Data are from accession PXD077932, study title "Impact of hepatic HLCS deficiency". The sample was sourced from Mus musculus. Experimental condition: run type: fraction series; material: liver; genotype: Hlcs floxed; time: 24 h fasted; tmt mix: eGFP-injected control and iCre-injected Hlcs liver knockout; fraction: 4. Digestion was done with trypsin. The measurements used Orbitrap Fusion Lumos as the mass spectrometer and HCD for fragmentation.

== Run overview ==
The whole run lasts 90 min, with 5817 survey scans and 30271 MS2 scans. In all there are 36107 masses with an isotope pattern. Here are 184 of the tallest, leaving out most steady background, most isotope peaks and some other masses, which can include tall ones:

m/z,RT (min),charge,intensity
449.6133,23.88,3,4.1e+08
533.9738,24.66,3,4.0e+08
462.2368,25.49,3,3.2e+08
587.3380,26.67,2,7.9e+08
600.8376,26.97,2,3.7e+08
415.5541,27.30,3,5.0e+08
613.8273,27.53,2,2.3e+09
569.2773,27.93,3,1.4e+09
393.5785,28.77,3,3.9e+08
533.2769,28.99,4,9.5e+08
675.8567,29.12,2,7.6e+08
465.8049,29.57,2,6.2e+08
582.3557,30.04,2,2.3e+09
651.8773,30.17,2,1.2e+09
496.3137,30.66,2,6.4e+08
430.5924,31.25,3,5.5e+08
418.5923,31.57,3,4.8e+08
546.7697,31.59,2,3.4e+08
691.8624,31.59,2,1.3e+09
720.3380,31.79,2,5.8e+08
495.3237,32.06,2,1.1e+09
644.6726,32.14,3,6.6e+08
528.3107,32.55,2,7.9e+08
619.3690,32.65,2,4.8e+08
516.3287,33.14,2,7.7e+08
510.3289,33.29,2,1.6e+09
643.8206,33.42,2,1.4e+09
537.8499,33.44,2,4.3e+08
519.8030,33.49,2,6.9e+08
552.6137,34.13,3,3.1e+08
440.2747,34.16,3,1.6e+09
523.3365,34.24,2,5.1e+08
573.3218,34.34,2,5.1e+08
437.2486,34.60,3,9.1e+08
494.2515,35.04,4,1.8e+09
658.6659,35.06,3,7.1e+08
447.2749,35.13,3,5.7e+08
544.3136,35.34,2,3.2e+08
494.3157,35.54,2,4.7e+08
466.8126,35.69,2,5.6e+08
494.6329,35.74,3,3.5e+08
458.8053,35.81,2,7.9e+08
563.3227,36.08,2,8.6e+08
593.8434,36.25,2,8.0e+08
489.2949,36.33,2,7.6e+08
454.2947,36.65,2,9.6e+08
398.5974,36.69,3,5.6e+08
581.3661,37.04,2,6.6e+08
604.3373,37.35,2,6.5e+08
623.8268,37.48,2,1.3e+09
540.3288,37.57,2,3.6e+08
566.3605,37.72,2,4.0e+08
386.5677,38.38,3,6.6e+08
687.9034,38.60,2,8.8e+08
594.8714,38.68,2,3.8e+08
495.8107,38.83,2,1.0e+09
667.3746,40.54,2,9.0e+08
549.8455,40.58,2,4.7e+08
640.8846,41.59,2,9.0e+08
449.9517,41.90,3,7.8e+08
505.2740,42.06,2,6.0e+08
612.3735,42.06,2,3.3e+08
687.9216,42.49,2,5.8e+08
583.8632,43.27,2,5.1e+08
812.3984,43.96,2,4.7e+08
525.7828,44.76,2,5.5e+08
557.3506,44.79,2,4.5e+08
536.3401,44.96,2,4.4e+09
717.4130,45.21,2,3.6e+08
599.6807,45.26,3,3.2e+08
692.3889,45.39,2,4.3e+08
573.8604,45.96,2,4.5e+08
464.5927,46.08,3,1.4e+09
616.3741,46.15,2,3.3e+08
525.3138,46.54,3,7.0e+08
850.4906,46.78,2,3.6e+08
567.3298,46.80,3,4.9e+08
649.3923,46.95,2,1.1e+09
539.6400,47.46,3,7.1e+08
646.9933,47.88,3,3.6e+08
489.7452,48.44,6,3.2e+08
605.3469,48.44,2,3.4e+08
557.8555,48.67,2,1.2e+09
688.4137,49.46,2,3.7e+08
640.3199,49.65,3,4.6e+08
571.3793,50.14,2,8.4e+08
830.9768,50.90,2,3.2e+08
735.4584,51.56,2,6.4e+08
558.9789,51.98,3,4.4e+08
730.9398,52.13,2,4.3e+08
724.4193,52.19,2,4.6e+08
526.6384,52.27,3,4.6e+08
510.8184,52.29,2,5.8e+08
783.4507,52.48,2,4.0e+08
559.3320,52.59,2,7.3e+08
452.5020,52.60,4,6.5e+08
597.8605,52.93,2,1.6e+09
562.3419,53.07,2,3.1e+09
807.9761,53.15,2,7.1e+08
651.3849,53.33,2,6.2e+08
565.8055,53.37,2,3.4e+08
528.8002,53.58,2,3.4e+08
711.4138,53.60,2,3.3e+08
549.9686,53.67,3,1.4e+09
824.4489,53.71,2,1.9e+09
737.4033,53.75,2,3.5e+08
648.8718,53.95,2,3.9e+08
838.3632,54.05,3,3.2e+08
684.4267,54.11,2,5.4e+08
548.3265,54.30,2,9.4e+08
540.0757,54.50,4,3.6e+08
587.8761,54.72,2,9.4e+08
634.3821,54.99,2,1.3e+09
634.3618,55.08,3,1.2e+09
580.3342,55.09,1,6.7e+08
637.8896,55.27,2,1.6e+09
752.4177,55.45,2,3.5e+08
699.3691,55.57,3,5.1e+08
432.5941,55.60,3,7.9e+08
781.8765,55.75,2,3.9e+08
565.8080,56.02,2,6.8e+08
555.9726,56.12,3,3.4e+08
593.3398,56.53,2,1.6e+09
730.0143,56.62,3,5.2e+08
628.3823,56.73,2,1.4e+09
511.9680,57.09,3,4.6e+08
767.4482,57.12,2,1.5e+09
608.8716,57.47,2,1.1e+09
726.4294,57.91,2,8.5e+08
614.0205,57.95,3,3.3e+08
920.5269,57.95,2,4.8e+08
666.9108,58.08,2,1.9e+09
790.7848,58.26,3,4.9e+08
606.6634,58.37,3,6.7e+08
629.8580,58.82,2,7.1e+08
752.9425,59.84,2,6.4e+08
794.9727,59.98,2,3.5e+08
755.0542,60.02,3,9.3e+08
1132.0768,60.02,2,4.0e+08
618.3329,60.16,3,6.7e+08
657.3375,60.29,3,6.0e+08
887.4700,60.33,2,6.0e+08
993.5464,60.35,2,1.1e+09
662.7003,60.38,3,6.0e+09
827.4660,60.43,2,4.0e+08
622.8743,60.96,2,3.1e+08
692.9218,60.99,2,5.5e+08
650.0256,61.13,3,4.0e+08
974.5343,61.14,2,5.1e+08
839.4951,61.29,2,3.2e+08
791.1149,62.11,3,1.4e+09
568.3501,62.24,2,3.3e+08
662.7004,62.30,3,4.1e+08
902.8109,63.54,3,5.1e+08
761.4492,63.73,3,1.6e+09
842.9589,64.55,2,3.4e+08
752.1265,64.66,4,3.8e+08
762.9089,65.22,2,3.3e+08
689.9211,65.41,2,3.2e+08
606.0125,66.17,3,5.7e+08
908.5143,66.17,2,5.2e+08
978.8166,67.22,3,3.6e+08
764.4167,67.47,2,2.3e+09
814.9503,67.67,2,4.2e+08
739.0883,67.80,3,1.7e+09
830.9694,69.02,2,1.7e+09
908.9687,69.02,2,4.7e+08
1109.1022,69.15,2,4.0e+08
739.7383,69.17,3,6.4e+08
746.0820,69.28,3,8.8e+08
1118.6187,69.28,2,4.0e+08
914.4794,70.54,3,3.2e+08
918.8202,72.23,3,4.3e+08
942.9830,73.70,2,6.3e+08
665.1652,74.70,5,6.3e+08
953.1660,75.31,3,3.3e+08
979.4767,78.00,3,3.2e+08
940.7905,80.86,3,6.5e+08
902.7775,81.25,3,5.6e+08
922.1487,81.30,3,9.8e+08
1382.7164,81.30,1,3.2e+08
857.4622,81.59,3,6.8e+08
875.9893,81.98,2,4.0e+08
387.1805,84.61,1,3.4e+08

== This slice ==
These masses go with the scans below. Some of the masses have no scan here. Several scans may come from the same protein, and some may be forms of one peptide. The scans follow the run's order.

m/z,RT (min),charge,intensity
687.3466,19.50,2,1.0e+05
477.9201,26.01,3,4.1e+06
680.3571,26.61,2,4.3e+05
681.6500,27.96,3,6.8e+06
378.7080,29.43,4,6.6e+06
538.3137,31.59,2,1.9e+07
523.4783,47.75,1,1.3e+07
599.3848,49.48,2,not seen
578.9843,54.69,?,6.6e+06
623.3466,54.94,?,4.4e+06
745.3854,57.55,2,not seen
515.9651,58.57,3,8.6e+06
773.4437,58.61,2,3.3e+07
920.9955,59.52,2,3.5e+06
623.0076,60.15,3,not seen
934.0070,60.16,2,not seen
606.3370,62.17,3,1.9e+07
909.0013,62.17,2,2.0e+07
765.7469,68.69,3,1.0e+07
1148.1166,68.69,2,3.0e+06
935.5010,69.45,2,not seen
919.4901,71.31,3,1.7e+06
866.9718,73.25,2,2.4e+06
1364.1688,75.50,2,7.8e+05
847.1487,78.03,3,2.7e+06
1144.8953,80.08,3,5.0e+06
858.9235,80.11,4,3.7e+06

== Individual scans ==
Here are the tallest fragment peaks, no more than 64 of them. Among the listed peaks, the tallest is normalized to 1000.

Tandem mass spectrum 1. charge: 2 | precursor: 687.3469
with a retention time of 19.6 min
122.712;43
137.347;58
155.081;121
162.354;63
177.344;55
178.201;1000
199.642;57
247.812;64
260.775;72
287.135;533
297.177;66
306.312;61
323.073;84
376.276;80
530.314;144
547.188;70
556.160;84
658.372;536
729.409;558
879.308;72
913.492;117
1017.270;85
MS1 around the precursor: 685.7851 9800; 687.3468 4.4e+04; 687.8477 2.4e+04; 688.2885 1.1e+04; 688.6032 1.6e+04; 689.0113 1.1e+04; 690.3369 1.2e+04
What it could be:
* (tmt)-AASAQAPSSSPGN (fairly confident, 90%)
Peak identities: 155.081 = PG internal | 287.135 = y3 | 530.314 = b4 | 658.372 = b5 | 729.409 = b6 | 913.492 = b8

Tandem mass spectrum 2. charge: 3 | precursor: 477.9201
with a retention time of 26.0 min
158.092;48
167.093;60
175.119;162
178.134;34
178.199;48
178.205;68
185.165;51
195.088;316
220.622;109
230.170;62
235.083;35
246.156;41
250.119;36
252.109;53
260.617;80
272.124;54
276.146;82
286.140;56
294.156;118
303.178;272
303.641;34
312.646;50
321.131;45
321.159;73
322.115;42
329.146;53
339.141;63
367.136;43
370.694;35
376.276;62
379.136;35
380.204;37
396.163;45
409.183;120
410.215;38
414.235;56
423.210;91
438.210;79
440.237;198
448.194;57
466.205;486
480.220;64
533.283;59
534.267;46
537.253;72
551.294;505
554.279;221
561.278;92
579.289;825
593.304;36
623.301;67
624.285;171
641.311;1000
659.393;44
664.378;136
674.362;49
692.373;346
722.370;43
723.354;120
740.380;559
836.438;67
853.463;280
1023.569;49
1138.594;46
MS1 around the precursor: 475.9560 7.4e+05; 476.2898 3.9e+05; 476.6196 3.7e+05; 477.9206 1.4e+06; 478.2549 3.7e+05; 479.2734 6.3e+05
What it could be:
* HGVDGILVSNHGAR (confident, 99%)
Peak identities: 158.092 = y1-NH3 | 167.093 = a2 | 175.119 = y1 | 195.088 = b2 | 220.622 = y4 2+ | 246.156 = y2 | 252.109 = NH internal | 272.124 = GVD internal | 276.146 = b3-H2O | 286.140 = DGI internal | 294.156 = b3 | 303.178 = y3 | 312.646 = y6-NH3 2+ | 321.131 = SNH-H2O internal | 321.159 = y6 2+ | 329.146 = GVDG internal | 339.141 = SNH internal | 370.694 = y7 2+ | 380.204 = y11 3+ | 396.163 = SNHG internal | 409.183 = b4 | 414.235 = LVSN internal | 423.210 = y4-NH3 | 438.210 = a5 | 440.237 = y4 | 448.194 = b5-H2O | 466.205 = b5 | 537.253 = y5-NH3 | 551.294 = a6 | 554.279 = y5 | 561.278 = b6-H2O | 579.289 = b6 | 623.301 = y6-H2O | 624.285 = y6-NH3 | 641.311 = y6 | 664.378 = a7 | 674.362 = b7-H2O | 692.373 = b7 | 722.370 = y7-H2O | 723.354 = y7-NH3 | 740.380 = y7 | 836.438 = y8-NH3 | 853.463 = y8 | 1023.569 = y10 | 1138.594 = y11

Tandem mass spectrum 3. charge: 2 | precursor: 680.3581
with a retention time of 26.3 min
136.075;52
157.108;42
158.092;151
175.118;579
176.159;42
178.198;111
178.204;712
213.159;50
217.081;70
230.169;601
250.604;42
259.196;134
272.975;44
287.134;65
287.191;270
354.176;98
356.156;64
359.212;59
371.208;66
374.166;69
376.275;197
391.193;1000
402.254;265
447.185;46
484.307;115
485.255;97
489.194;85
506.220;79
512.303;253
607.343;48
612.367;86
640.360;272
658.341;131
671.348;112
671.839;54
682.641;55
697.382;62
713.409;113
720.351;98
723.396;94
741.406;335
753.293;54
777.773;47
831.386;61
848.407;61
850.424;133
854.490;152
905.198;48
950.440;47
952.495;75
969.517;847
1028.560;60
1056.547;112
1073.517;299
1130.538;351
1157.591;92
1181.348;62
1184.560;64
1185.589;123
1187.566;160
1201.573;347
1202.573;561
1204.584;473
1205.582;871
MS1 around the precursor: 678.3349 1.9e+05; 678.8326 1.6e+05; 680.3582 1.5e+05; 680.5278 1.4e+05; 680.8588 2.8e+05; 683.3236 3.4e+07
What it could be:
* (tmt)-GPQQTLDSER (confident, 99%)
Peak identities: 157.108 = y1-H2O | 158.092 = y1-NH3 | 175.118 = y1 | 217.081 = SE internal | 230.169 = intact tag | 259.196 = a1 | 287.134 = y2-NH3 | 287.191 = b1 | 354.176 = PQQ internal | 374.166 = y3-NH3 | 391.193 = y3 | 484.307 = a3 | 489.194 = y4-NH3 | 506.220 = y4 | 512.303 = b3 | 612.367 = a4 | 640.360 = b4 | 671.348 = prec-H2O 2+ | 671.839 = prec-NH3 2+ | 713.409 = a5 | 720.351 = y6 | 723.396 = b5-H2O | 741.406 = b5 | 831.386 = y7-NH3 | 848.407 = y7 | 854.490 = b6 | 952.495 = b7-NH3 | 969.517 = b7 | 1028.560 = a8 | 1056.547 = b8 | 1073.517 = y9 | 1157.591 = a9 | 1185.589 = b9

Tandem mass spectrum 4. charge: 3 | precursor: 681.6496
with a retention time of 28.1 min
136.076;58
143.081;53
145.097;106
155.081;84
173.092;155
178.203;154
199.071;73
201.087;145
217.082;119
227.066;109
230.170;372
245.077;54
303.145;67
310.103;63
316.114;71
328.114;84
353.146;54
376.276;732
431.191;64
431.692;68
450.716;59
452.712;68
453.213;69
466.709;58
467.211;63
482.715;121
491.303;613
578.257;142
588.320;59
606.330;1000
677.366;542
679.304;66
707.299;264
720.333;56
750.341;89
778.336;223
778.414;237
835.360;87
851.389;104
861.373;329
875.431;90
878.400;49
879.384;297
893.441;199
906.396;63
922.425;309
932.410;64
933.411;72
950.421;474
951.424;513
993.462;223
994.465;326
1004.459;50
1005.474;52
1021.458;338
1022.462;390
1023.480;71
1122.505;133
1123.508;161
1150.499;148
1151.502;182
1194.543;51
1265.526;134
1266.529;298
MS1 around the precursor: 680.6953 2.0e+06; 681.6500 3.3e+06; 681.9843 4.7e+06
What it could be:
* YREEEATAAEDTADDK(tmt) (confident, 99%)
Peak identities: 136.076 = immonium Y | 143.081 = AA internal | 145.097 = AT-CO internal | 155.081 = AT-H2O internal | 173.092 = AT internal | 199.071 = DT-H2O internal | 201.087 = EA internal | 217.082 = DT internal | 227.066 = ED-H2O internal | 230.170 = intact tag | 245.077 = ED internal | 303.145 = b2-NH3 | 316.114 = AED internal | 376.276 = y1 | 431.191 = b7-H2O 2+ | 431.692 = b7-H2O 2+ iso1 | 466.709 = b8-H2O 2+ | 467.211 = b8-H2O 2+ iso1 | 491.303 = y2 | 578.257 = b4 | 588.320 = y3-H2O | 606.330 = y3 | 677.366 = y4 | 679.304 = a5 | 707.299 = b5 | 750.341 = a6 | 778.336 = b6 | 778.414 = y5 | 851.389 = a7 | 861.373 = b7-H2O | 875.431 = y6-H2O | 879.384 = b7 | 893.441 = y6 | 922.425 = a8 | 932.410 = b8-H2O | 933.411 = b8-H2O iso1 | 950.421 = b8 | 951.424 = b8 iso1 | 993.462 = a9 | 1021.458 = b9 | 1022.462 = b9 iso1 | 1122.505 = a10 | 1123.508 = a10 iso1 | 1150.499 = b10 | 1151.502 = b10 iso1 | 1265.526 = b11

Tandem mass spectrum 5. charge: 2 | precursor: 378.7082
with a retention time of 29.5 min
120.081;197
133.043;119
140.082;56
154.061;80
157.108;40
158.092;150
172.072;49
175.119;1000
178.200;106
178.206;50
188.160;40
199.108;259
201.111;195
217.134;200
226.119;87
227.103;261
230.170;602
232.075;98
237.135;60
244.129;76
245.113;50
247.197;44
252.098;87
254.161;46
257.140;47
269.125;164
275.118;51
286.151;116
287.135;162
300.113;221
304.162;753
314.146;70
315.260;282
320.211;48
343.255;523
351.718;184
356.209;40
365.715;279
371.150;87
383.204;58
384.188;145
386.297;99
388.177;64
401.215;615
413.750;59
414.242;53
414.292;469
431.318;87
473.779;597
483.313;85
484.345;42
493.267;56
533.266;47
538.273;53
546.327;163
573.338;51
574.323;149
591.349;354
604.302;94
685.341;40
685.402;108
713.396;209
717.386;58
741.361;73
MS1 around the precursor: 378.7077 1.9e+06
What it could be: unidentified

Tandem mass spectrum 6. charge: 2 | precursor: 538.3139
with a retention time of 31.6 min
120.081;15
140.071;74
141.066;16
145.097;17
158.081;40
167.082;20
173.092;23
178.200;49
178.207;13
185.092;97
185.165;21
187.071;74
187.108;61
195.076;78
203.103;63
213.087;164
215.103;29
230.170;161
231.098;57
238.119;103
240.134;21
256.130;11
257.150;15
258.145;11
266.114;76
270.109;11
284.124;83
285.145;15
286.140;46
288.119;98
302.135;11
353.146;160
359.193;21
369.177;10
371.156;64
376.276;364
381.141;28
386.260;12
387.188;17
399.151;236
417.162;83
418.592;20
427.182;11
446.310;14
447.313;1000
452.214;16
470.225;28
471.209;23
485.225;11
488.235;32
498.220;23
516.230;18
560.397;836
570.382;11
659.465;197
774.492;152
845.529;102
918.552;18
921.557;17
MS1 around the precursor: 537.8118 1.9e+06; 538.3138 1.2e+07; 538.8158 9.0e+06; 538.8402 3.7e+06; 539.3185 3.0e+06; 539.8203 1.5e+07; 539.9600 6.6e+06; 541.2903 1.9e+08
What it could be:
* ETADVIAK(tmt) (confident, 99%)
Peak identities: 145.097 = TA-CO internal | 173.092 = TA internal | 187.071 = AD internal | 187.108 = DV-CO internal | 203.103 = a2 | 213.087 = b2-H2O | 215.103 = DV internal | 230.170 = intact tag | 231.098 = b2 | 270.109 = TAD-H2O internal | 284.124 = b3-H2O | 286.140 = ADV internal | 288.119 = TAD internal | 302.135 = b3 | 376.276 = y1 | 387.188 = TADV internal | 399.151 = b4-H2O | 417.162 = b4 | 447.313 = y2 | 488.235 = a5 | 498.220 = b5-H2O | 516.230 = b5 | 560.397 = y3 | 659.465 = y4 | 774.492 = y5 | 845.529 = y6

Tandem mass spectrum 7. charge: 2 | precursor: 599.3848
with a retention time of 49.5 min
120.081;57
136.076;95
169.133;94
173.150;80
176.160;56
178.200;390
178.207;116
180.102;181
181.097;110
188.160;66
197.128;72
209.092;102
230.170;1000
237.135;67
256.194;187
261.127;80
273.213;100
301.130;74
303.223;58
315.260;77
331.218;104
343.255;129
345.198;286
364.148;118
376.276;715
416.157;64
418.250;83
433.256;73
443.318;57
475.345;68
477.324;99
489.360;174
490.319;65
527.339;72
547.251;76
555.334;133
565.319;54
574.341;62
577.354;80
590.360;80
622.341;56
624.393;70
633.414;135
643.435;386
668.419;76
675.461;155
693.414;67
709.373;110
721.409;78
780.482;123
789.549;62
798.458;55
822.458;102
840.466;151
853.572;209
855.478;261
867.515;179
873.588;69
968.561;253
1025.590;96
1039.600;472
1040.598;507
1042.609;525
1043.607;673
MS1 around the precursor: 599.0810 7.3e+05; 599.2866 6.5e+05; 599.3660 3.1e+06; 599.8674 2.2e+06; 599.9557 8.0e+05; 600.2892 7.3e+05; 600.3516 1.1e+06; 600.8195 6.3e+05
What it could be:
* (tmt)-DPLPAVK(tmt) (confident, 98%)
Peak identities: 230.170 = intact tag | 345.198 = b1 | 376.276 = y1 | 475.345 = y2 | 527.339 = a3 | 555.334 = b3 | 643.435 = y4 | 853.572 = y6

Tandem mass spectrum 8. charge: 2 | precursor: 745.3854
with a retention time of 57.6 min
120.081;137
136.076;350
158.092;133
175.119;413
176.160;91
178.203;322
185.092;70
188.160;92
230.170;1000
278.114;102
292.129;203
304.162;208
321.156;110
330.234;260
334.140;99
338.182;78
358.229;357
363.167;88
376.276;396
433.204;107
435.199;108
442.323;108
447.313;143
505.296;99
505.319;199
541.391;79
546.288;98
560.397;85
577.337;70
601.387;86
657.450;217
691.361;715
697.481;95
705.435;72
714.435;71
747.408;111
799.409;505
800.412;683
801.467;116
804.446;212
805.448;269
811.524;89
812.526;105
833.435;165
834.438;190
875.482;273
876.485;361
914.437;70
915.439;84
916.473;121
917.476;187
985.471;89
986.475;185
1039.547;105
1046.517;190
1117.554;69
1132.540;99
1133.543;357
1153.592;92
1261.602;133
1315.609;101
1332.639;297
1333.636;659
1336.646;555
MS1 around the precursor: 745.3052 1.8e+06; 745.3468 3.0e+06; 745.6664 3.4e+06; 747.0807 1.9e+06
What it could be:
* (tmt)-QFADIAYNYR (confident, 99%)
Peak identities: 120.081 = immonium F | 136.076 = immonium Y | 158.092 = y1-NH3 | 175.119 = y1 | 230.170 = intact tag | 321.156 = y2-NH3 | 330.234 = a1 | 334.140 = FAD internal | 338.182 = y2 | 358.229 = b1 | 435.199 = y3-NH3 | 505.296 = b2 | 691.361 = b4 | 799.409 = y6 | 804.446 = b5 | 875.482 = b6 | 914.437 = y7 | 985.471 = y8 | 1132.540 = y9

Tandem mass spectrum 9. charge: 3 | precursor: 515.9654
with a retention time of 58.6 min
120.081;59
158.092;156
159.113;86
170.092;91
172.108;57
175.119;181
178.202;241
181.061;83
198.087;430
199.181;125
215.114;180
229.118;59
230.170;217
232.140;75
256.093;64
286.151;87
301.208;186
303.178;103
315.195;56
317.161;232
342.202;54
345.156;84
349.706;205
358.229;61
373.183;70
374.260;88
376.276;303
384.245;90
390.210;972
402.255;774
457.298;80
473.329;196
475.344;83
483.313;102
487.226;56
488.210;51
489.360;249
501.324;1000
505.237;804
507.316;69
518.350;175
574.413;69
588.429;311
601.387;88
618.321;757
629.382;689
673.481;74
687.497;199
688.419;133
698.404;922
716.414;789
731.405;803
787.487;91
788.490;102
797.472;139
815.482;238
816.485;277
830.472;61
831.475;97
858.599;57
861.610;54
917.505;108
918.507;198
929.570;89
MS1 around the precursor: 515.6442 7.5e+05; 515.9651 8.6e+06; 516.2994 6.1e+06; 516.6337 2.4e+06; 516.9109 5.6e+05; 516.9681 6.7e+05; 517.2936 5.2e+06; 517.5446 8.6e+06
What it could be:
* (tmt)-ATVQSVLLDSAGR (confident, 99%)
Peak identities: 158.092 = y1-NH3 | 175.119 = y1 | 215.114 = y2-NH3 | 229.118 = LD internal | 230.170 = intact tag | 232.140 = y2 | 286.151 = y3-NH3 | 301.208 = b1 | 303.178 = y3 | 342.202 = LLD internal | 373.183 = y4-NH3 | 374.260 = a2 | 384.245 = b2-H2O | 390.210 = y4 | 402.255 = b2 | 473.329 = a3 | 483.313 = b3-H2O | 487.226 = y5-H2O | 488.210 = y5-NH3 | 501.324 = b3 | 505.237 = y5 | 601.387 = a4 | 618.321 = y6 | 629.382 = b4 | 688.419 = a5 | 698.404 = b5-H2O | 716.414 = b5 | 731.405 = y7 | 787.487 = a6 | 797.472 = b6-H2O | 815.482 = b6 | 830.472 = y8 | 917.505 = y9

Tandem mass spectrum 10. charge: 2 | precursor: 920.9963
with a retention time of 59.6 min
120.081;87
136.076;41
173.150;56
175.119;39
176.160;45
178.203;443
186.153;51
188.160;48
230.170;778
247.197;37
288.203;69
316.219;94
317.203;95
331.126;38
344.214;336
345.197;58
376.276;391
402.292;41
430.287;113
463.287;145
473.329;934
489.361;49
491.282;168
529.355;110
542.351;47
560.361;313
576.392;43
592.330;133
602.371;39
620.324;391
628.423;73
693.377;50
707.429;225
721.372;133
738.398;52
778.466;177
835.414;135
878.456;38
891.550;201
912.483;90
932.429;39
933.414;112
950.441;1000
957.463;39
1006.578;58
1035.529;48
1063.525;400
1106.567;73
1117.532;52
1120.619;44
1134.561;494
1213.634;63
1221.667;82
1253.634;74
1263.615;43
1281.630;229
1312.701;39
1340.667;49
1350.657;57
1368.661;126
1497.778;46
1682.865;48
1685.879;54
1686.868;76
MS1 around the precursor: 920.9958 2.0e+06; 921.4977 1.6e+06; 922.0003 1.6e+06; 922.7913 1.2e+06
What it could be:
* (tmt)-NFETNDLAFSPK(tmt) (confident, 99%)
Peak identities: 120.081 = immonium F | 230.170 = intact tag | 316.219 = a1 | 331.126 = TND internal | 344.214 = b1 | 376.276 = y1 | 463.287 = a2 | 473.329 = y2 | 491.282 = b2 | 542.351 = y3-H2O | 560.361 = y3 | 592.330 = a3 | 620.324 = b3 | 693.377 = a4 | 707.429 = y4 | 721.372 = b4 | 778.466 = y5 | 835.414 = b5 | 891.550 = y6 | 912.483 = prec-NH3 2+ | 932.429 = b6-H2O | 933.414 = b6-NH3 | 950.441 = b6 | 1006.578 = y7 | 1035.529 = a7 | 1063.525 = b7 | 1106.567 = a8 | 1117.532 = b8-NH3 | 1120.619 = y8 | 1134.561 = b8 | 1221.667 = y9 | 1253.634 = a9 | 1263.615 = b9-H2O | 1281.630 = b9 | 1340.667 = a10 | 1350.657 = b10-H2O | 1368.661 = b10 | 1497.778 = y11

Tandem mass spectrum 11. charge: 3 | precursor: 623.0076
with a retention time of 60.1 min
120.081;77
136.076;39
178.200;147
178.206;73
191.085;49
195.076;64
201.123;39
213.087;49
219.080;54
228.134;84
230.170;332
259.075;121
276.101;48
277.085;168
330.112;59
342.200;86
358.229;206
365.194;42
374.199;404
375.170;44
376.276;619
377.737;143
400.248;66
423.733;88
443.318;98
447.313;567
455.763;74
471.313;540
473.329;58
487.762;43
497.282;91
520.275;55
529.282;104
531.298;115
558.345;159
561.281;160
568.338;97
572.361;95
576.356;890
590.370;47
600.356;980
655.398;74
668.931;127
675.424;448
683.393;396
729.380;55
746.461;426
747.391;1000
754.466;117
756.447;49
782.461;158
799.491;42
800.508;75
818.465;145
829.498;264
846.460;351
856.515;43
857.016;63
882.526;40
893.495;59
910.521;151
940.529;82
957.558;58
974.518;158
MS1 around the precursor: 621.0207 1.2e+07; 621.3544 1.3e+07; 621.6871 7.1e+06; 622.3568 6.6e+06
What it could be:
* (tmt)-GALEM(ox)VQM(ox)AVEAK(tmt) (confident, 99%)
Peak identities: 191.085 = M(ox)A-CO internal | 219.080 = M(ox)A internal | 228.134 = VQ internal | 230.170 = intact tag | 259.075 = EM(ox)-H2O internal | 276.101 = QM(ox) internal | 277.085 = EM(ox) internal | 358.229 = b2 | 375.170 = M(ox)VQ internal | 376.276 = y1 | 443.318 = a3 | 447.313 = y2 | 471.313 = b3 | 558.345 = y3-H2O | 572.361 = a4 | 576.356 = y3 | 600.356 = b4 | 675.424 = y4 | 683.393 = b5-CH4SO | 729.380 = b5-H2O | 746.461 = y5 | 747.391 = b5 | 782.461 = b6-CH4SO | 818.465 = a6 | 829.498 = y6-CH4SO | 846.460 = b6 | 893.495 = y6 | 910.521 = b7-CH4SO | 957.558 = y7-CH4SO | 974.518 = b7

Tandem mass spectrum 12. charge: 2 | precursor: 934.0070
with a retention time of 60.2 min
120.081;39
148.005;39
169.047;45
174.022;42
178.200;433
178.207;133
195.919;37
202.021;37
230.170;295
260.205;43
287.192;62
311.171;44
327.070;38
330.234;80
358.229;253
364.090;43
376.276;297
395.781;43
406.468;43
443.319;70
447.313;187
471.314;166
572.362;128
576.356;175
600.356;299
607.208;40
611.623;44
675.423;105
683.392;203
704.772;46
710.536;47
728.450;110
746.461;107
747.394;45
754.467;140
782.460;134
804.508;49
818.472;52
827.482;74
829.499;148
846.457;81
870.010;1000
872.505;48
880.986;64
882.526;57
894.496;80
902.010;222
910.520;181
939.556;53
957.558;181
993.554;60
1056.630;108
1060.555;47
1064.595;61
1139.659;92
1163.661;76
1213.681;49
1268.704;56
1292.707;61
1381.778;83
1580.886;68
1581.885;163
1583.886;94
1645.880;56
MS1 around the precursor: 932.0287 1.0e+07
The same neutral mass as scan 11, at another charge and at about the same time. Recurring here: scan 11's b4, b5, b6, y1, y2, y3, y4 and y5.
What it could be:
* (tmt)-GALEM(ox)VQM(ox)AVEAK(tmt) (confident, 99%)
Peak identities: 230.170 = intact tag | 287.192 = b1 | 330.234 = a2 | 358.229 = b2 | 376.276 = y1 | 443.319 = a3 | 447.313 = y2 | 471.314 = b3 | 572.362 = a4 | 576.356 = y3 | 600.356 = b4 | 675.423 = y4 | 683.392 = b5-CH4SO | 728.450 = y5-H2O | 746.461 = y5 | 747.394 = b5 | 782.460 = b6-CH4SO | 829.499 = y6-CH4SO | 846.457 = b6 | 902.010 = prec-CH4SO 2+ | 910.520 = b7-CH4SO | 957.558 = y7-CH4SO | 1056.630 = y8-CH4SO

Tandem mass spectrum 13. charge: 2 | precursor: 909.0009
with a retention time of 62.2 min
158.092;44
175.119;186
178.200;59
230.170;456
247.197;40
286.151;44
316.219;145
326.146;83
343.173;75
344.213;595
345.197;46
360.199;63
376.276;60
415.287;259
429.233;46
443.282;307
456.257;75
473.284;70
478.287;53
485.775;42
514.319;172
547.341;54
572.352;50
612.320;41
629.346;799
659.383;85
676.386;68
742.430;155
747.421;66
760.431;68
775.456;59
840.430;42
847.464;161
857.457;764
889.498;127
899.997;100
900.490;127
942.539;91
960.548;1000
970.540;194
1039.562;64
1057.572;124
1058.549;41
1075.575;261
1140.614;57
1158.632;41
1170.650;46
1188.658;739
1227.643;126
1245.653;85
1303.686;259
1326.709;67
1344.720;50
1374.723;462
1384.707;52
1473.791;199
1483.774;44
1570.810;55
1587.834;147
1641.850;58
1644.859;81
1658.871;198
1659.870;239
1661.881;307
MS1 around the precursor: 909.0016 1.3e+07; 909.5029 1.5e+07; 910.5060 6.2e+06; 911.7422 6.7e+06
What it could be:
* (tmt)-NVADIDLSTSVLGQR (confident, 99%)
Peak identities: 158.092 = y1-NH3 | 175.119 = y1 | 230.170 = intact tag | 286.151 = y2-NH3 | 316.219 = a1 | 343.173 = y3-NH3 | 344.213 = b1 | 360.199 = y3 | 415.287 = a2 | 429.233 = IDLS internal | 443.282 = b2 | 456.257 = y4-NH3 | 473.284 = y4 | 514.319 = b3 | 572.352 = y5 | 612.320 = b4-NH3 | 629.346 = b4 | 659.383 = y6 | 742.430 = b5 | 760.431 = y7 | 840.430 = b6-NH3 | 847.464 = y8 | 857.457 = b6 | 899.997 = prec-H2O 2+ | 900.490 = prec-NH3 2+ | 942.539 = y9-H2O | 960.548 = y9 | 970.540 = b7 | 1039.562 = b8-H2O | 1057.572 = b8 | 1058.549 = y10-NH3 | 1075.575 = y10 | 1140.614 = b9-H2O | 1170.650 = y11-H2O | 1188.658 = y11 | 1227.643 = b10-H2O | 1245.653 = b10 | 1303.686 = y12 | 1326.709 = b11-H2O | 1344.720 = b11 | 1374.723 = y13 | 1473.791 = y14

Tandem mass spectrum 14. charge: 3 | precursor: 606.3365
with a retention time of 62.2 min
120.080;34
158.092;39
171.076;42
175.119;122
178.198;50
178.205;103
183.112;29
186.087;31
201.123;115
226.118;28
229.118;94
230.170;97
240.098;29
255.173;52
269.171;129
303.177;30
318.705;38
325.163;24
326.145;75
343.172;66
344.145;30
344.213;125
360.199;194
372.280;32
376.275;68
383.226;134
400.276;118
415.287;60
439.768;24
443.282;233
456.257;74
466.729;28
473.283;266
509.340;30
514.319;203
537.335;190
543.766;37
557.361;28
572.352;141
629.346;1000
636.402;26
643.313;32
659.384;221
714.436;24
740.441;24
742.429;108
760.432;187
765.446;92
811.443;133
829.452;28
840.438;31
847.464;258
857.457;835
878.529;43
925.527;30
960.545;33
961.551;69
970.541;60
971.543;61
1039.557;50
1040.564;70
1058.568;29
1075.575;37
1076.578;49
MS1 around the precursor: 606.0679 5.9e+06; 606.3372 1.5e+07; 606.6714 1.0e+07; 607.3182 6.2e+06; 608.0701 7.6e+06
The same neutral mass as scan 13, at another charge and at about the same time. Shared peaks include scan 13's y3, y4, y5, y6, y7, y8, y9 and y10.
What it could be:
* (tmt)-NVADIDLSTSVLGQR (confident, 99%)
Peak identities: 158.092 = y1-NH3 | 175.119 = y1 | 183.112 = LS-H2O internal | 186.087 = GQ internal | 201.123 = LS internal | 229.118 = DI internal | 230.170 = intact tag | 303.177 = y2 | 343.172 = y3-NH3 | 344.145 = DID internal | 344.213 = b1 | 360.199 = y3 | 415.287 = a2 | 443.282 = b2 | 456.257 = y4-NH3 | 473.283 = y4 | 514.319 = b3 | 572.352 = y5 | 629.346 = b4 | 659.384 = y6 | 714.436 = a5 | 742.429 = b5 | 760.432 = y7 | 829.452 = y8-H2O | 840.438 = b6-NH3 | 847.464 = y8 | 857.457 = b6 | 960.545 = y9 | 970.541 = b7 | 971.543 = b7 iso1 | 1039.557 = b8-H2O | 1075.575 = y10 | 1076.578 = y10 iso1

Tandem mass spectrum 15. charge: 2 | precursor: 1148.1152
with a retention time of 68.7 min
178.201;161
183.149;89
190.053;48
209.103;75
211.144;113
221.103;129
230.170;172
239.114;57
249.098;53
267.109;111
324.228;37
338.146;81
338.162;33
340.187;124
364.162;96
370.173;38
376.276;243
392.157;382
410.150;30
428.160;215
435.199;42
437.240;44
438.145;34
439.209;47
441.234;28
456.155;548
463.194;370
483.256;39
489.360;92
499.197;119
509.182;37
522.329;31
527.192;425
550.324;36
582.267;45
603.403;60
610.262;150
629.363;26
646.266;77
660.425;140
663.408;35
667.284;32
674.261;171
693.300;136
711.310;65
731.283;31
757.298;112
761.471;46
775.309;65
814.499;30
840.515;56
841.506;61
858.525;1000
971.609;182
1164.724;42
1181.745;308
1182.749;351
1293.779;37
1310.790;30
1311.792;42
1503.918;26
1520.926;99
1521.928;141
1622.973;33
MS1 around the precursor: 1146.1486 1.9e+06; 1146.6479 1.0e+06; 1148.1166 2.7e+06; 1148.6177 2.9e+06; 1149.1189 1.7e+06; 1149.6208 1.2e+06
What it could be:
* (ac)-M(ox)EHAFTPLEPLLPTGNLK(tmt) (confident, 99%)
Peak identities: 183.149 = PL-CO internal | 190.053 = b1 | 209.103 = HA internal | 211.144 = PL internal | 230.170 = intact tag | 239.114 = EH-CO internal | 249.098 = EH-H2O internal | 267.109 = EH internal | 324.228 = PLL internal | 338.146 = EHA internal | 340.187 = PLE internal | 370.173 = PTGN internal | 376.276 = y1 | 392.157 = b3-CH4SO | 428.160 = a3 | 437.240 = PLEP internal | 438.145 = b3-H2O | 441.234 = TPLE internal | 456.155 = b3 | 463.194 = b4-CH4SO | 483.256 = PTGNL internal | 489.360 = y2 | 499.197 = a4 | 509.182 = b4-H2O | 522.329 = PLLPT internal | 527.192 = b4 | 550.324 = PLEPL internal | 603.403 = y3 | 610.262 = b5-CH4SO | 646.266 = a5 | 660.425 = y4 | 663.408 = PLEPLL internal | 674.261 = b5 | 711.310 = b6-CH4SO | 757.298 = b6-H2O | 761.471 = y5 | 775.309 = b6 | 840.515 = y6-H2O | 841.506 = y6-NH3 | 858.525 = y6 | 971.609 = y7 | 1164.724 = y9-NH3 | 1181.745 = y9 | 1182.749 = y9 iso1 | 1310.790 = y10 | 1311.792 = y10 iso1 | 1520.926 = y12 | 1521.928 = y12 iso1

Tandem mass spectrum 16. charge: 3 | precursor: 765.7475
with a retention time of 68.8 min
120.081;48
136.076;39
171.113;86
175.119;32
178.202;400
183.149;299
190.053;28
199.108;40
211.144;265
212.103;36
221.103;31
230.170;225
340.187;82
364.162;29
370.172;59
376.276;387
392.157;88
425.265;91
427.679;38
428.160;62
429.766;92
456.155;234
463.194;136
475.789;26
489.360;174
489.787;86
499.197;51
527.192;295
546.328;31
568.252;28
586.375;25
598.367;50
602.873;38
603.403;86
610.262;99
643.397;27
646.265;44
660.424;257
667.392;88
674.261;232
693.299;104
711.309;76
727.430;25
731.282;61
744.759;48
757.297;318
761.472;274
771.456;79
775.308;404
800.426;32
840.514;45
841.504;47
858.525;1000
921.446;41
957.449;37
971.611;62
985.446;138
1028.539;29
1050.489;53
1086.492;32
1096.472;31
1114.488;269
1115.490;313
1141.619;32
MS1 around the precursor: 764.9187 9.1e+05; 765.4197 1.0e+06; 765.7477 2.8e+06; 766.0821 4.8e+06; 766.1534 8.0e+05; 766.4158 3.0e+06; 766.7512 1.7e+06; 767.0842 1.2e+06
Same neutral mass as scan 15, at another charge and at about the same time. The peaks in common include scan 15's b6, y1, y2, y3, y4, y5, y6 and y7.
What it could be:
* (ac)-M(ox)EHAFTPLEPLLPTGNLK(tmt) (confident, 99%)
Peak identities: 120.081 = immonium F | 171.113 = TP-CO internal | 183.149 = PL-CO internal | 190.053 = b1 | 199.108 = TP internal | 211.144 = PL internal | 230.170 = intact tag | 340.187 = PLE internal | 370.172 = PTGN internal | 376.276 = y1 | 392.157 = b3-CH4SO | 427.679 = b7-H2O 2+ | 428.160 = a3 | 429.766 = y6 2+ | 456.155 = b3 | 463.194 = b4-CH4SO | 489.360 = y2 | 499.197 = a4 | 527.192 = b4 | 586.375 = y3-NH3 | 603.403 = y3 | 610.262 = b5-CH4SO | 643.397 = y4-NH3 | 646.265 = a5 | 660.424 = y4 | 674.261 = b5 | 711.309 = b6-CH4SO | 757.297 = b6-H2O | 761.472 = y5 | 775.308 = b6 | 840.514 = y6-H2O | 841.504 = y6-NH3 | 858.525 = y6 | 921.446 = b8-CH4SO | 957.449 = a8 | 971.611 = y7 | 985.446 = b8 | 1050.489 = b9-CH4SO | 1086.492 = a9 | 1096.472 = b9-H2O | 1114.488 = b9 | 1115.490 = b9 iso1

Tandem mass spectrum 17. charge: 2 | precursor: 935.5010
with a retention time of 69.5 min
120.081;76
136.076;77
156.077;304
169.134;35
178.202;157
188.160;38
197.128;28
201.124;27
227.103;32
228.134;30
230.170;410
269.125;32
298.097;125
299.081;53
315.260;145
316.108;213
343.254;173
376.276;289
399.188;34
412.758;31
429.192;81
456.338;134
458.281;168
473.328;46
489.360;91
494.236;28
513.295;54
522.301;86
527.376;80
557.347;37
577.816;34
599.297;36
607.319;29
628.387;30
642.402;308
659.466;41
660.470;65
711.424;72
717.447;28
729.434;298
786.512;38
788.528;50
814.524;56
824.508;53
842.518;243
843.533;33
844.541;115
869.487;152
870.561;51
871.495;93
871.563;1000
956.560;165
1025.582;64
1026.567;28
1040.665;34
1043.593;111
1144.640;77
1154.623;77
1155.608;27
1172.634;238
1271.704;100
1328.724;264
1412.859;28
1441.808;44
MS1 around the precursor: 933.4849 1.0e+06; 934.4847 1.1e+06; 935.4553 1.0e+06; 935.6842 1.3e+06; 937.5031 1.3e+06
What it could be:
* (tmt)-ILADSINSEVGILC(cam)H (confident, 99%)
Peak identities: 156.077 = y1 | 201.124 = SI internal | 228.134 = IN internal | 230.170 = intact tag | 298.097 = y2-H2O | 315.260 = a1 | 316.108 = y2 | 343.254 = b1 | 429.192 = y3 | 456.338 = b2 | 527.376 = b3 | 599.297 = y5 | 642.402 = b4 | 711.424 = b5-H2O | 729.434 = b5 | 814.524 = a6 | 824.508 = b6-H2O | 842.518 = b6 | 956.560 = b7 | 1025.582 = b8-H2O | 1026.567 = b8-NH3 | 1043.593 = b8 | 1144.640 = a9 | 1154.623 = b9-H2O | 1155.608 = b9-NH3 | 1172.634 = b9 | 1271.704 = b10 | 1328.724 = b11 | 1441.808 = b12

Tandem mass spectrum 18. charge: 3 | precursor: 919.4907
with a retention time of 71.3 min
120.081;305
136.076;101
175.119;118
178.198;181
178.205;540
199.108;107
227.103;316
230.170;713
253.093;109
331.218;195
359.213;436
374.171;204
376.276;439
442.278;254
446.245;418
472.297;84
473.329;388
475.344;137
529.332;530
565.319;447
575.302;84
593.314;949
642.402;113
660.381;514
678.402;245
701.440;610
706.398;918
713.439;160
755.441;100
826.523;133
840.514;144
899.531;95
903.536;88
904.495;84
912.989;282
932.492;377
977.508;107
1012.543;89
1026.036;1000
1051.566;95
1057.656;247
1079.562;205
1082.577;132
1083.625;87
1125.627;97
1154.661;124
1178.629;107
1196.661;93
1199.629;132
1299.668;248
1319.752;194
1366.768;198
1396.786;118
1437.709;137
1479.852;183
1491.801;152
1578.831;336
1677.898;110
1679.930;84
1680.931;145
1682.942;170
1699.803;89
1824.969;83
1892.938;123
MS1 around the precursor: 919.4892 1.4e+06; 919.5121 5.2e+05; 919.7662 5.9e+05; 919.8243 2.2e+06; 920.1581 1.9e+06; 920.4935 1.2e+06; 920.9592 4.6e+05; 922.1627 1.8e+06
What it could be:
* (tmt)-ESFLPEFVSGDFDSIRPEVK(tmt) (confident, 99%)
Peak identities: 120.081 = immonium F | 199.108 = PE-CO internal | 227.103 = PE internal | 230.170 = intact tag | 331.218 = a1 | 359.213 = b1 | 374.171 = PEF internal | 376.276 = y1 | 446.245 = b2 | 475.344 = y2 | 529.332 = y7 2+ | 565.319 = a3 | 575.302 = b3-H2O | 593.314 = b3 | 660.381 = y9 2+ | 678.402 = a4 | 701.440 = y4 | 706.398 = b4 | 840.514 = y5-NH3 | 904.495 = a6 | 912.989 = y14 2+ | 932.492 = b6 | 977.508 = y15 2+ | 1026.036 = y16 2+ | 1051.566 = a7 | 1057.656 = y7 | 1079.562 = b7 | 1082.577 = y17 2+ | 1178.629 = b8 | 1199.629 = y19 2+ | 1319.752 = y9 | 1437.709 = b11 | 1491.801 = y11 | 1578.831 = y12 | 1677.898 = y13 | 1699.803 = b13 | 1824.969 = y14

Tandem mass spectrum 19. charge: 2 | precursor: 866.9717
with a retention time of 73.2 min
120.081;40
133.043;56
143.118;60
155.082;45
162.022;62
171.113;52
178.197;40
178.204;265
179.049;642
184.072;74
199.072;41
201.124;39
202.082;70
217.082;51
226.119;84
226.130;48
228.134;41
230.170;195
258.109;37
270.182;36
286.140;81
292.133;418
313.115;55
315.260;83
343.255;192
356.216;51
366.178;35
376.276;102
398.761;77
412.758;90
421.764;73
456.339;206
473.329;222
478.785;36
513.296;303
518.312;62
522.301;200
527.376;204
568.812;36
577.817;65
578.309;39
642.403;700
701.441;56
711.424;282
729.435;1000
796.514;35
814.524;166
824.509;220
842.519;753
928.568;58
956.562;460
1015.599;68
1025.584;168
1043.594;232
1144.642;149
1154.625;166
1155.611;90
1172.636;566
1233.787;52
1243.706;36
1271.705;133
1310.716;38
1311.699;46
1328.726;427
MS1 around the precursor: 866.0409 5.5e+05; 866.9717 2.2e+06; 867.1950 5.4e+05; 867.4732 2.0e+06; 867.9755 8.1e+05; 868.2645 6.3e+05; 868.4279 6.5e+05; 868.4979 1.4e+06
Against scan 17, this peptide measures about 137.06 Da lighter. Recurring here: that scan's b4, b5, b6, b7, b8, b9, b10 and b11. Shifted by that mass: scan 17's y2 to 179.049 (y1 here), y3 to 292.133 (y2 here).
What it could be:
* (tmt)-ILADSINSEVGILC(cam) (confident, 99%)
Peak identities: 133.043 = immonium C(cam) | 143.118 = GI-CO internal | 171.113 = GI internal | 179.049 = y1 | 184.072 = NS-H2O internal | 199.072 = SE-H2O internal | 201.124 = SI internal | 202.082 = NS internal | 217.082 = SE internal | 228.134 = IN internal | 230.170 = intact tag | 270.182 = VGI internal | 286.140 = EVG internal | 292.133 = y2 | 315.260 = a1 | 343.255 = b1 | 456.339 = b2 | 527.376 = b3 | 642.403 = b4 | 701.441 = a5 | 711.424 = b5-H2O | 729.435 = b5 | 814.524 = a6 | 824.509 = b6-H2O | 842.519 = b6 | 928.568 = a7 | 956.562 = b7 | 1015.599 = a8 | 1025.584 = b8-H2O | 1043.594 = b8 | 1144.642 = a9 | 1154.625 = b9-H2O | 1155.611 = b9-NH3 | 1172.636 = b9 | 1243.706 = a10 | 1271.705 = b10 | 1310.716 = b11-H2O | 1311.699 = b11-NH3 | 1328.726 = b11

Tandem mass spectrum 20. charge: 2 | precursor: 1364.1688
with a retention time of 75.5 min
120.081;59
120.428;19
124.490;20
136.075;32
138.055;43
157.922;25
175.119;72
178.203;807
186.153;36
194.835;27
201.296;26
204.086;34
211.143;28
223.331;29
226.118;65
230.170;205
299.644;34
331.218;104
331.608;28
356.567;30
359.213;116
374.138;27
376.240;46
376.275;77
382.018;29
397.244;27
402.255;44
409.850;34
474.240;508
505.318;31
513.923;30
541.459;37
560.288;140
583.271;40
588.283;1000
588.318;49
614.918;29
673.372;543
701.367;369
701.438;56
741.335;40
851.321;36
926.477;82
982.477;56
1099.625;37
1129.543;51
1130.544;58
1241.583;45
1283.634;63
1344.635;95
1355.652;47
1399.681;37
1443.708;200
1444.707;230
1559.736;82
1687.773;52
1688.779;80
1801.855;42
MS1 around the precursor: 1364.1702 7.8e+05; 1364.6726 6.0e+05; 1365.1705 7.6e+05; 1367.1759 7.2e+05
What it could be:
* (tmt)-EDNIPQLEDVSQFLQTC(cam)TGFR as its M+1 isotope (confident, 99%)
Peak identities: 120.081 = immonium F | 175.119 = y1 | 211.143 = IP internal | 226.118 = PQ internal | 230.170 = intact tag | 331.218 = a1 | 359.213 = b1 | 474.240 = b2 | 560.288 = a3 | 583.271 = PQLED internal | 588.283 = b3 | 673.372 = a4 | 701.367 = b4 | 741.335 = y6 | 926.477 = b6 | 982.477 = y8 | 1129.543 = y9 | 1130.544 = y9 iso1 | 1283.634 = b9 | 1344.635 = y11 | 1443.708 = y12 | 1444.707 = y12 iso1 | 1687.773 = y14 | 1688.779 = y14 iso1

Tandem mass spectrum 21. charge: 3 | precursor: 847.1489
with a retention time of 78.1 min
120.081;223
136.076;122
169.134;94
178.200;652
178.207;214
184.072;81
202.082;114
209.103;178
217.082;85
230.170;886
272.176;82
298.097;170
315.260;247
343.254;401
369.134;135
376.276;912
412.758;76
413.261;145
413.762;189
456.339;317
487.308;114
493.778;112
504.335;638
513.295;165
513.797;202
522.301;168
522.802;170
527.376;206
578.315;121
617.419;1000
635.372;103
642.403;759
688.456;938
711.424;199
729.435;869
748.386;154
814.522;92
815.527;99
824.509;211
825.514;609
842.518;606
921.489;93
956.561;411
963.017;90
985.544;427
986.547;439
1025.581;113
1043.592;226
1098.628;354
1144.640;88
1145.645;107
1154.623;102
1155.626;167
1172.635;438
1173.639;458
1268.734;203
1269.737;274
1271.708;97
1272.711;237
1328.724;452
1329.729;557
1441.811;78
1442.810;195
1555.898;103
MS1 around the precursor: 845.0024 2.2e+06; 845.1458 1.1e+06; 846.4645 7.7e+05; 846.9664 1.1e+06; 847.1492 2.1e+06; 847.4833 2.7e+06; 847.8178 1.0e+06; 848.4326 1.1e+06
Compared with scan 17, this peptide measures about 669.44 Da heavier. Recurring here: scan 17's b5, b6, b7, b8, b9, b10, b11 and b12. Shifted by that mass: scan 17's y1 to 825.514 (y5 here), y2 to 985.544 (y6 here), y3 to 1098.628 (y7 here), y5 to 1268.734 (y9 here).
What it could be:
* (tmt)-ILADSINSEVGILC(cam)HALQK(tmt) (confident, 99%)
Peak identities: 184.072 = NS-H2O internal | 202.082 = NS internal | 209.103 = HA internal | 217.082 = SE internal | 230.170 = intact tag | 298.097 = C(cam)H internal | 315.260 = a1 | 343.254 = b1 | 369.134 = C(cam)HA internal | 376.276 = y1 | 413.261 = y5 2+ | 456.339 = b2 | 487.308 = y2-NH3 | 504.335 = y2 | 527.376 = b3 | 617.419 = y3 | 642.403 = b4 | 688.456 = y4 | 711.424 = b5-H2O | 729.435 = b5 | 814.522 = a6 | 824.509 = b6-H2O | 825.514 = y5 | 842.518 = b6 | 956.561 = b7 | 985.544 = y6 | 986.547 = y6 iso1 | 1025.581 = b8-H2O | 1043.592 = b8 | 1098.628 = y7 | 1144.640 = a9 | 1145.645 = a9 iso1 | 1154.623 = b9-H2O | 1172.635 = b9 | 1173.639 = b9 iso1 | 1268.734 = y9 | 1269.737 = y9 iso1 | 1271.708 = b10 | 1328.724 = b11 | 1329.729 = b11 iso1 | 1441.811 = b12

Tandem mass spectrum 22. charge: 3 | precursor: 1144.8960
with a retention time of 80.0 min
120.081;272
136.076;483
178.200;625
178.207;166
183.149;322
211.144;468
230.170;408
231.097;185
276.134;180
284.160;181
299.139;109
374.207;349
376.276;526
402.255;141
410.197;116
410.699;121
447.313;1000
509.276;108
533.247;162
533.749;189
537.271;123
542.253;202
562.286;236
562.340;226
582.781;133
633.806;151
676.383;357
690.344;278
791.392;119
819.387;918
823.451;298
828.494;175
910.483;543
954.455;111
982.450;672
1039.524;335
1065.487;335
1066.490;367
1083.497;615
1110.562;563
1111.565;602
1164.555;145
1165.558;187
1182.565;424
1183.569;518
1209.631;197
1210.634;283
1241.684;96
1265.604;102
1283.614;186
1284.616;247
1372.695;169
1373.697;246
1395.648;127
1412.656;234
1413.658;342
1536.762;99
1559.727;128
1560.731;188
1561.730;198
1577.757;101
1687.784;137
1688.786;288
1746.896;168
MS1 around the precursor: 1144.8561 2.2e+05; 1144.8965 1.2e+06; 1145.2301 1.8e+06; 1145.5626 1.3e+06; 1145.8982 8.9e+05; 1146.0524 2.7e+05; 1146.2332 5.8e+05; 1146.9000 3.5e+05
What it could be:
* (tmt)-TAC(cam)QEYTVTEFQPLYYVAESFNDAK(tmt) (confident, 99%)
Peak identities: 120.081 = immonium F | 136.076 = immonium Y | 183.149 = PL-CO internal | 211.144 = PL internal | 230.170 = intact tag | 231.097 = TE internal | 276.134 = FQ internal | 374.207 = PLY internal | 376.276 = y1 | 402.255 = b2 | 447.313 = y2 | 537.271 = PLYY internal | 562.286 = b3 | 562.340 = y3 | 676.383 = y4 | 690.344 = b4 | 791.392 = a5 | 819.387 = b5 | 823.451 = y5 | 910.483 = y6 | 954.455 = a6 | 982.450 = b6 | 1039.524 = y7 | 1065.487 = b7-H2O | 1066.490 = b7-H2O iso1 | 1083.497 = b7 | 1110.562 = y8 | 1111.565 = y8 iso1 | 1164.555 = b8-H2O | 1165.558 = b8-H2O iso1 | 1182.565 = b8 | 1183.569 = b8 iso1 | 1209.631 = y9 | 1210.634 = y9 iso1 | 1265.604 = b9-H2O | 1283.614 = b9 | 1284.616 = b9 iso1 | 1372.695 = y10 | 1373.697 = y10 iso1 | 1412.656 = b10 | 1413.658 = b10 iso1 | 1559.727 = b11 | 1560.731 = b11 iso1 | 1561.730 = b11 iso2 | 1687.784 = b12

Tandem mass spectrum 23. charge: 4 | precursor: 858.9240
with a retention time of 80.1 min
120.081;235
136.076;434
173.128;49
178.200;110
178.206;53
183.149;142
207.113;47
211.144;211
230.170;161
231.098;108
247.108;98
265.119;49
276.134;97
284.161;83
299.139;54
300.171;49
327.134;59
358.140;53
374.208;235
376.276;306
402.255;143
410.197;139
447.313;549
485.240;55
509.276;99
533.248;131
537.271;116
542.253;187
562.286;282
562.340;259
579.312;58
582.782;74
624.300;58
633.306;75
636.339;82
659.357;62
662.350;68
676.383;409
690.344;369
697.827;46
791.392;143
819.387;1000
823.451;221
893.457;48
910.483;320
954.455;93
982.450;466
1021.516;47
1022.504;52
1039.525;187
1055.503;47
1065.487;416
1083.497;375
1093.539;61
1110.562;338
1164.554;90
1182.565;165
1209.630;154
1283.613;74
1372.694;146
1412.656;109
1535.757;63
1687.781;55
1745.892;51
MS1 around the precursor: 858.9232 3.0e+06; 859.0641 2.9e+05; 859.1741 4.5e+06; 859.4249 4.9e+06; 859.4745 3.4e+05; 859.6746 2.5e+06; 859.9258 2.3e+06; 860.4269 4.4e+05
Same neutral mass as scan 22, in a different charge state and at about the same time. Shared peaks include scan 22's y3, y4, y5, y6, y7, y8, y9 and y10.
What it could be:
* (tmt)-TAC(cam)QEYTVTEFQPLYYVAESFNDAK(tmt) (confident, 99%)
Peak identities: 120.081 = immonium F | 136.076 = immonium Y | 183.149 = PL-CO internal | 211.144 = PL internal | 230.170 = intact tag | 231.098 = TE internal | 247.108 = YT-H2O internal | 265.119 = YT internal | 276.134 = FQ internal | 299.139 = YY-CO internal | 327.134 = YY internal | 374.208 = PLY internal | 376.276 = y1 | 402.255 = b2 | 447.313 = y2 | 537.271 = PLYY internal | 562.286 = b3 | 562.340 = y3 | 636.339 = PLYYV internal | 659.357 = y4-NH3 | 662.350 = a4 | 676.383 = y4 | 690.344 = b4 | 791.392 = a5 | 819.387 = b5 | 823.451 = y5 | 893.457 = y6-NH3 | 910.483 = y6 | 954.455 = a6 | 982.450 = b6 | 1021.516 = y7-H2O | 1022.504 = y7-NH3 | 1039.525 = y7 | 1055.503 = a7 | 1065.487 = b7-H2O | 1083.497 = b7 | 1093.539 = y8-NH3 | 1110.562 = y8 | 1164.554 = b8-H2O | 1182.565 = b8 | 1209.630 = y9 | 1283.613 = b9 | 1372.694 = y10 | 1412.656 = b10 | 1535.757 = y11 | 1687.781 = b12 | 1745.892 = y13

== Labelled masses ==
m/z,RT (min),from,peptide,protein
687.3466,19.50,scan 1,(tmt)-AASAQAPSSSPGN,Map7
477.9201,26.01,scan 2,HGVDGILVSNHGAR,Hao1
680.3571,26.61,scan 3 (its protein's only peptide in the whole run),(tmt)-GPQQTLDSER,Itpkb (rests on one peptide)
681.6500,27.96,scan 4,YREEEATAAEDTADDK(tmt),Ctnnbl1
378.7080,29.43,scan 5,unknown,-
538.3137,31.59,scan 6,ETADVIAK(tmt),Trappc3
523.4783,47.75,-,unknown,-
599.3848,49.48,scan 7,(tmt)-DPLPAVK(tmt),Map7
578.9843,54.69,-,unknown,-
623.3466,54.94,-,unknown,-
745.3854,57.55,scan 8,(tmt)-QFADIAYNYR,Pah
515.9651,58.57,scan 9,(tmt)-ATVQSVLLDSAGR,Retsat
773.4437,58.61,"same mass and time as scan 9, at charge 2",(tmt)-ATVQSVLLDSAGR,Retsat
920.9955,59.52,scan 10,(tmt)-NFETNDLAFSPK(tmt),Hao1
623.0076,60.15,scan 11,(tmt)-GALEM(ox)VQM(ox)AVEAK(tmt),Trappc3
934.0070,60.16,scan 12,(tmt)-GALEM(ox)VQM(ox)AVEAK(tmt),Trappc3
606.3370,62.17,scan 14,(tmt)-NVADIDLSTSVLGQR,Hao1
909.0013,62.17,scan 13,(tmt)-NVADIDLSTSVLGQR,Hao1
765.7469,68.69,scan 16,(ac)-M(ox)EHAFTPLEPLLPTGNLK(tmt),Tpk1
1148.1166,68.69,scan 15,(ac)-M(ox)EHAFTPLEPLLPTGNLK(tmt),Tpk1
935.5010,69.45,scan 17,(tmt)-ILADSINSEVGILC(cam)H,Pah
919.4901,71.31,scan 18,(tmt)-ESFLPEFVSGDFDSIRPEVK(tmt),Tpk1
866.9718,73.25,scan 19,(tmt)-ILADSINSEVGILC(cam),Pah
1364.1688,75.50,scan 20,(tmt)-EDNIPQLEDVSQFLQTC(cam)TGFR as its M+1 isotope,Pah
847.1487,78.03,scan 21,(tmt)-ILADSINSEVGILC(cam)HALQK(tmt),Pah
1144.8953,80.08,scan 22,(tmt)-TAC(cam)QEYTVTEFQPLYYVAESFNDAK(tmt),Pah
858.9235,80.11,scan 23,(tmt)-TAC(cam)QEYTVTEFQPLYYVAESFNDAK(tmt),Pah

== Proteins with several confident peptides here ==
- Scans 1 and 7: 2 peptides of Ensconsin (Map7, O88735). These scans cover residues 357-369 and 385-391 of its 730 residues.
- Scans 2, 10, 13 and 14: 3 peptides of 2-Hydroxyacid oxidase 1 (Hao1, Q9WU19). These scans cover residues 56-70, 185-196 and 250-263 of its 370 residues.
- Scans 6, 11 and 12: 2 peptides of Trafficking protein particle complex subunit 3 (Trappc3, O55013). These scans cover residues 73-80 and 137-149 of its 180 residues.
- Scans 8, 17, 19, 20, 21, 22 and 23: 6 peptides of Phenylalanine-4-hydroxylase (Pah, P16331). These scans cover residues 160-169, 221-241, 372-396 and 432-450 of its 453 residues.
- Scans 15, 16 and 18: 2 peptides of Thiamine pyrophosphokinase 1 (Tpk1, Q9R0M5). These scans cover residues 1-18 and 61-80 of its 243 residues.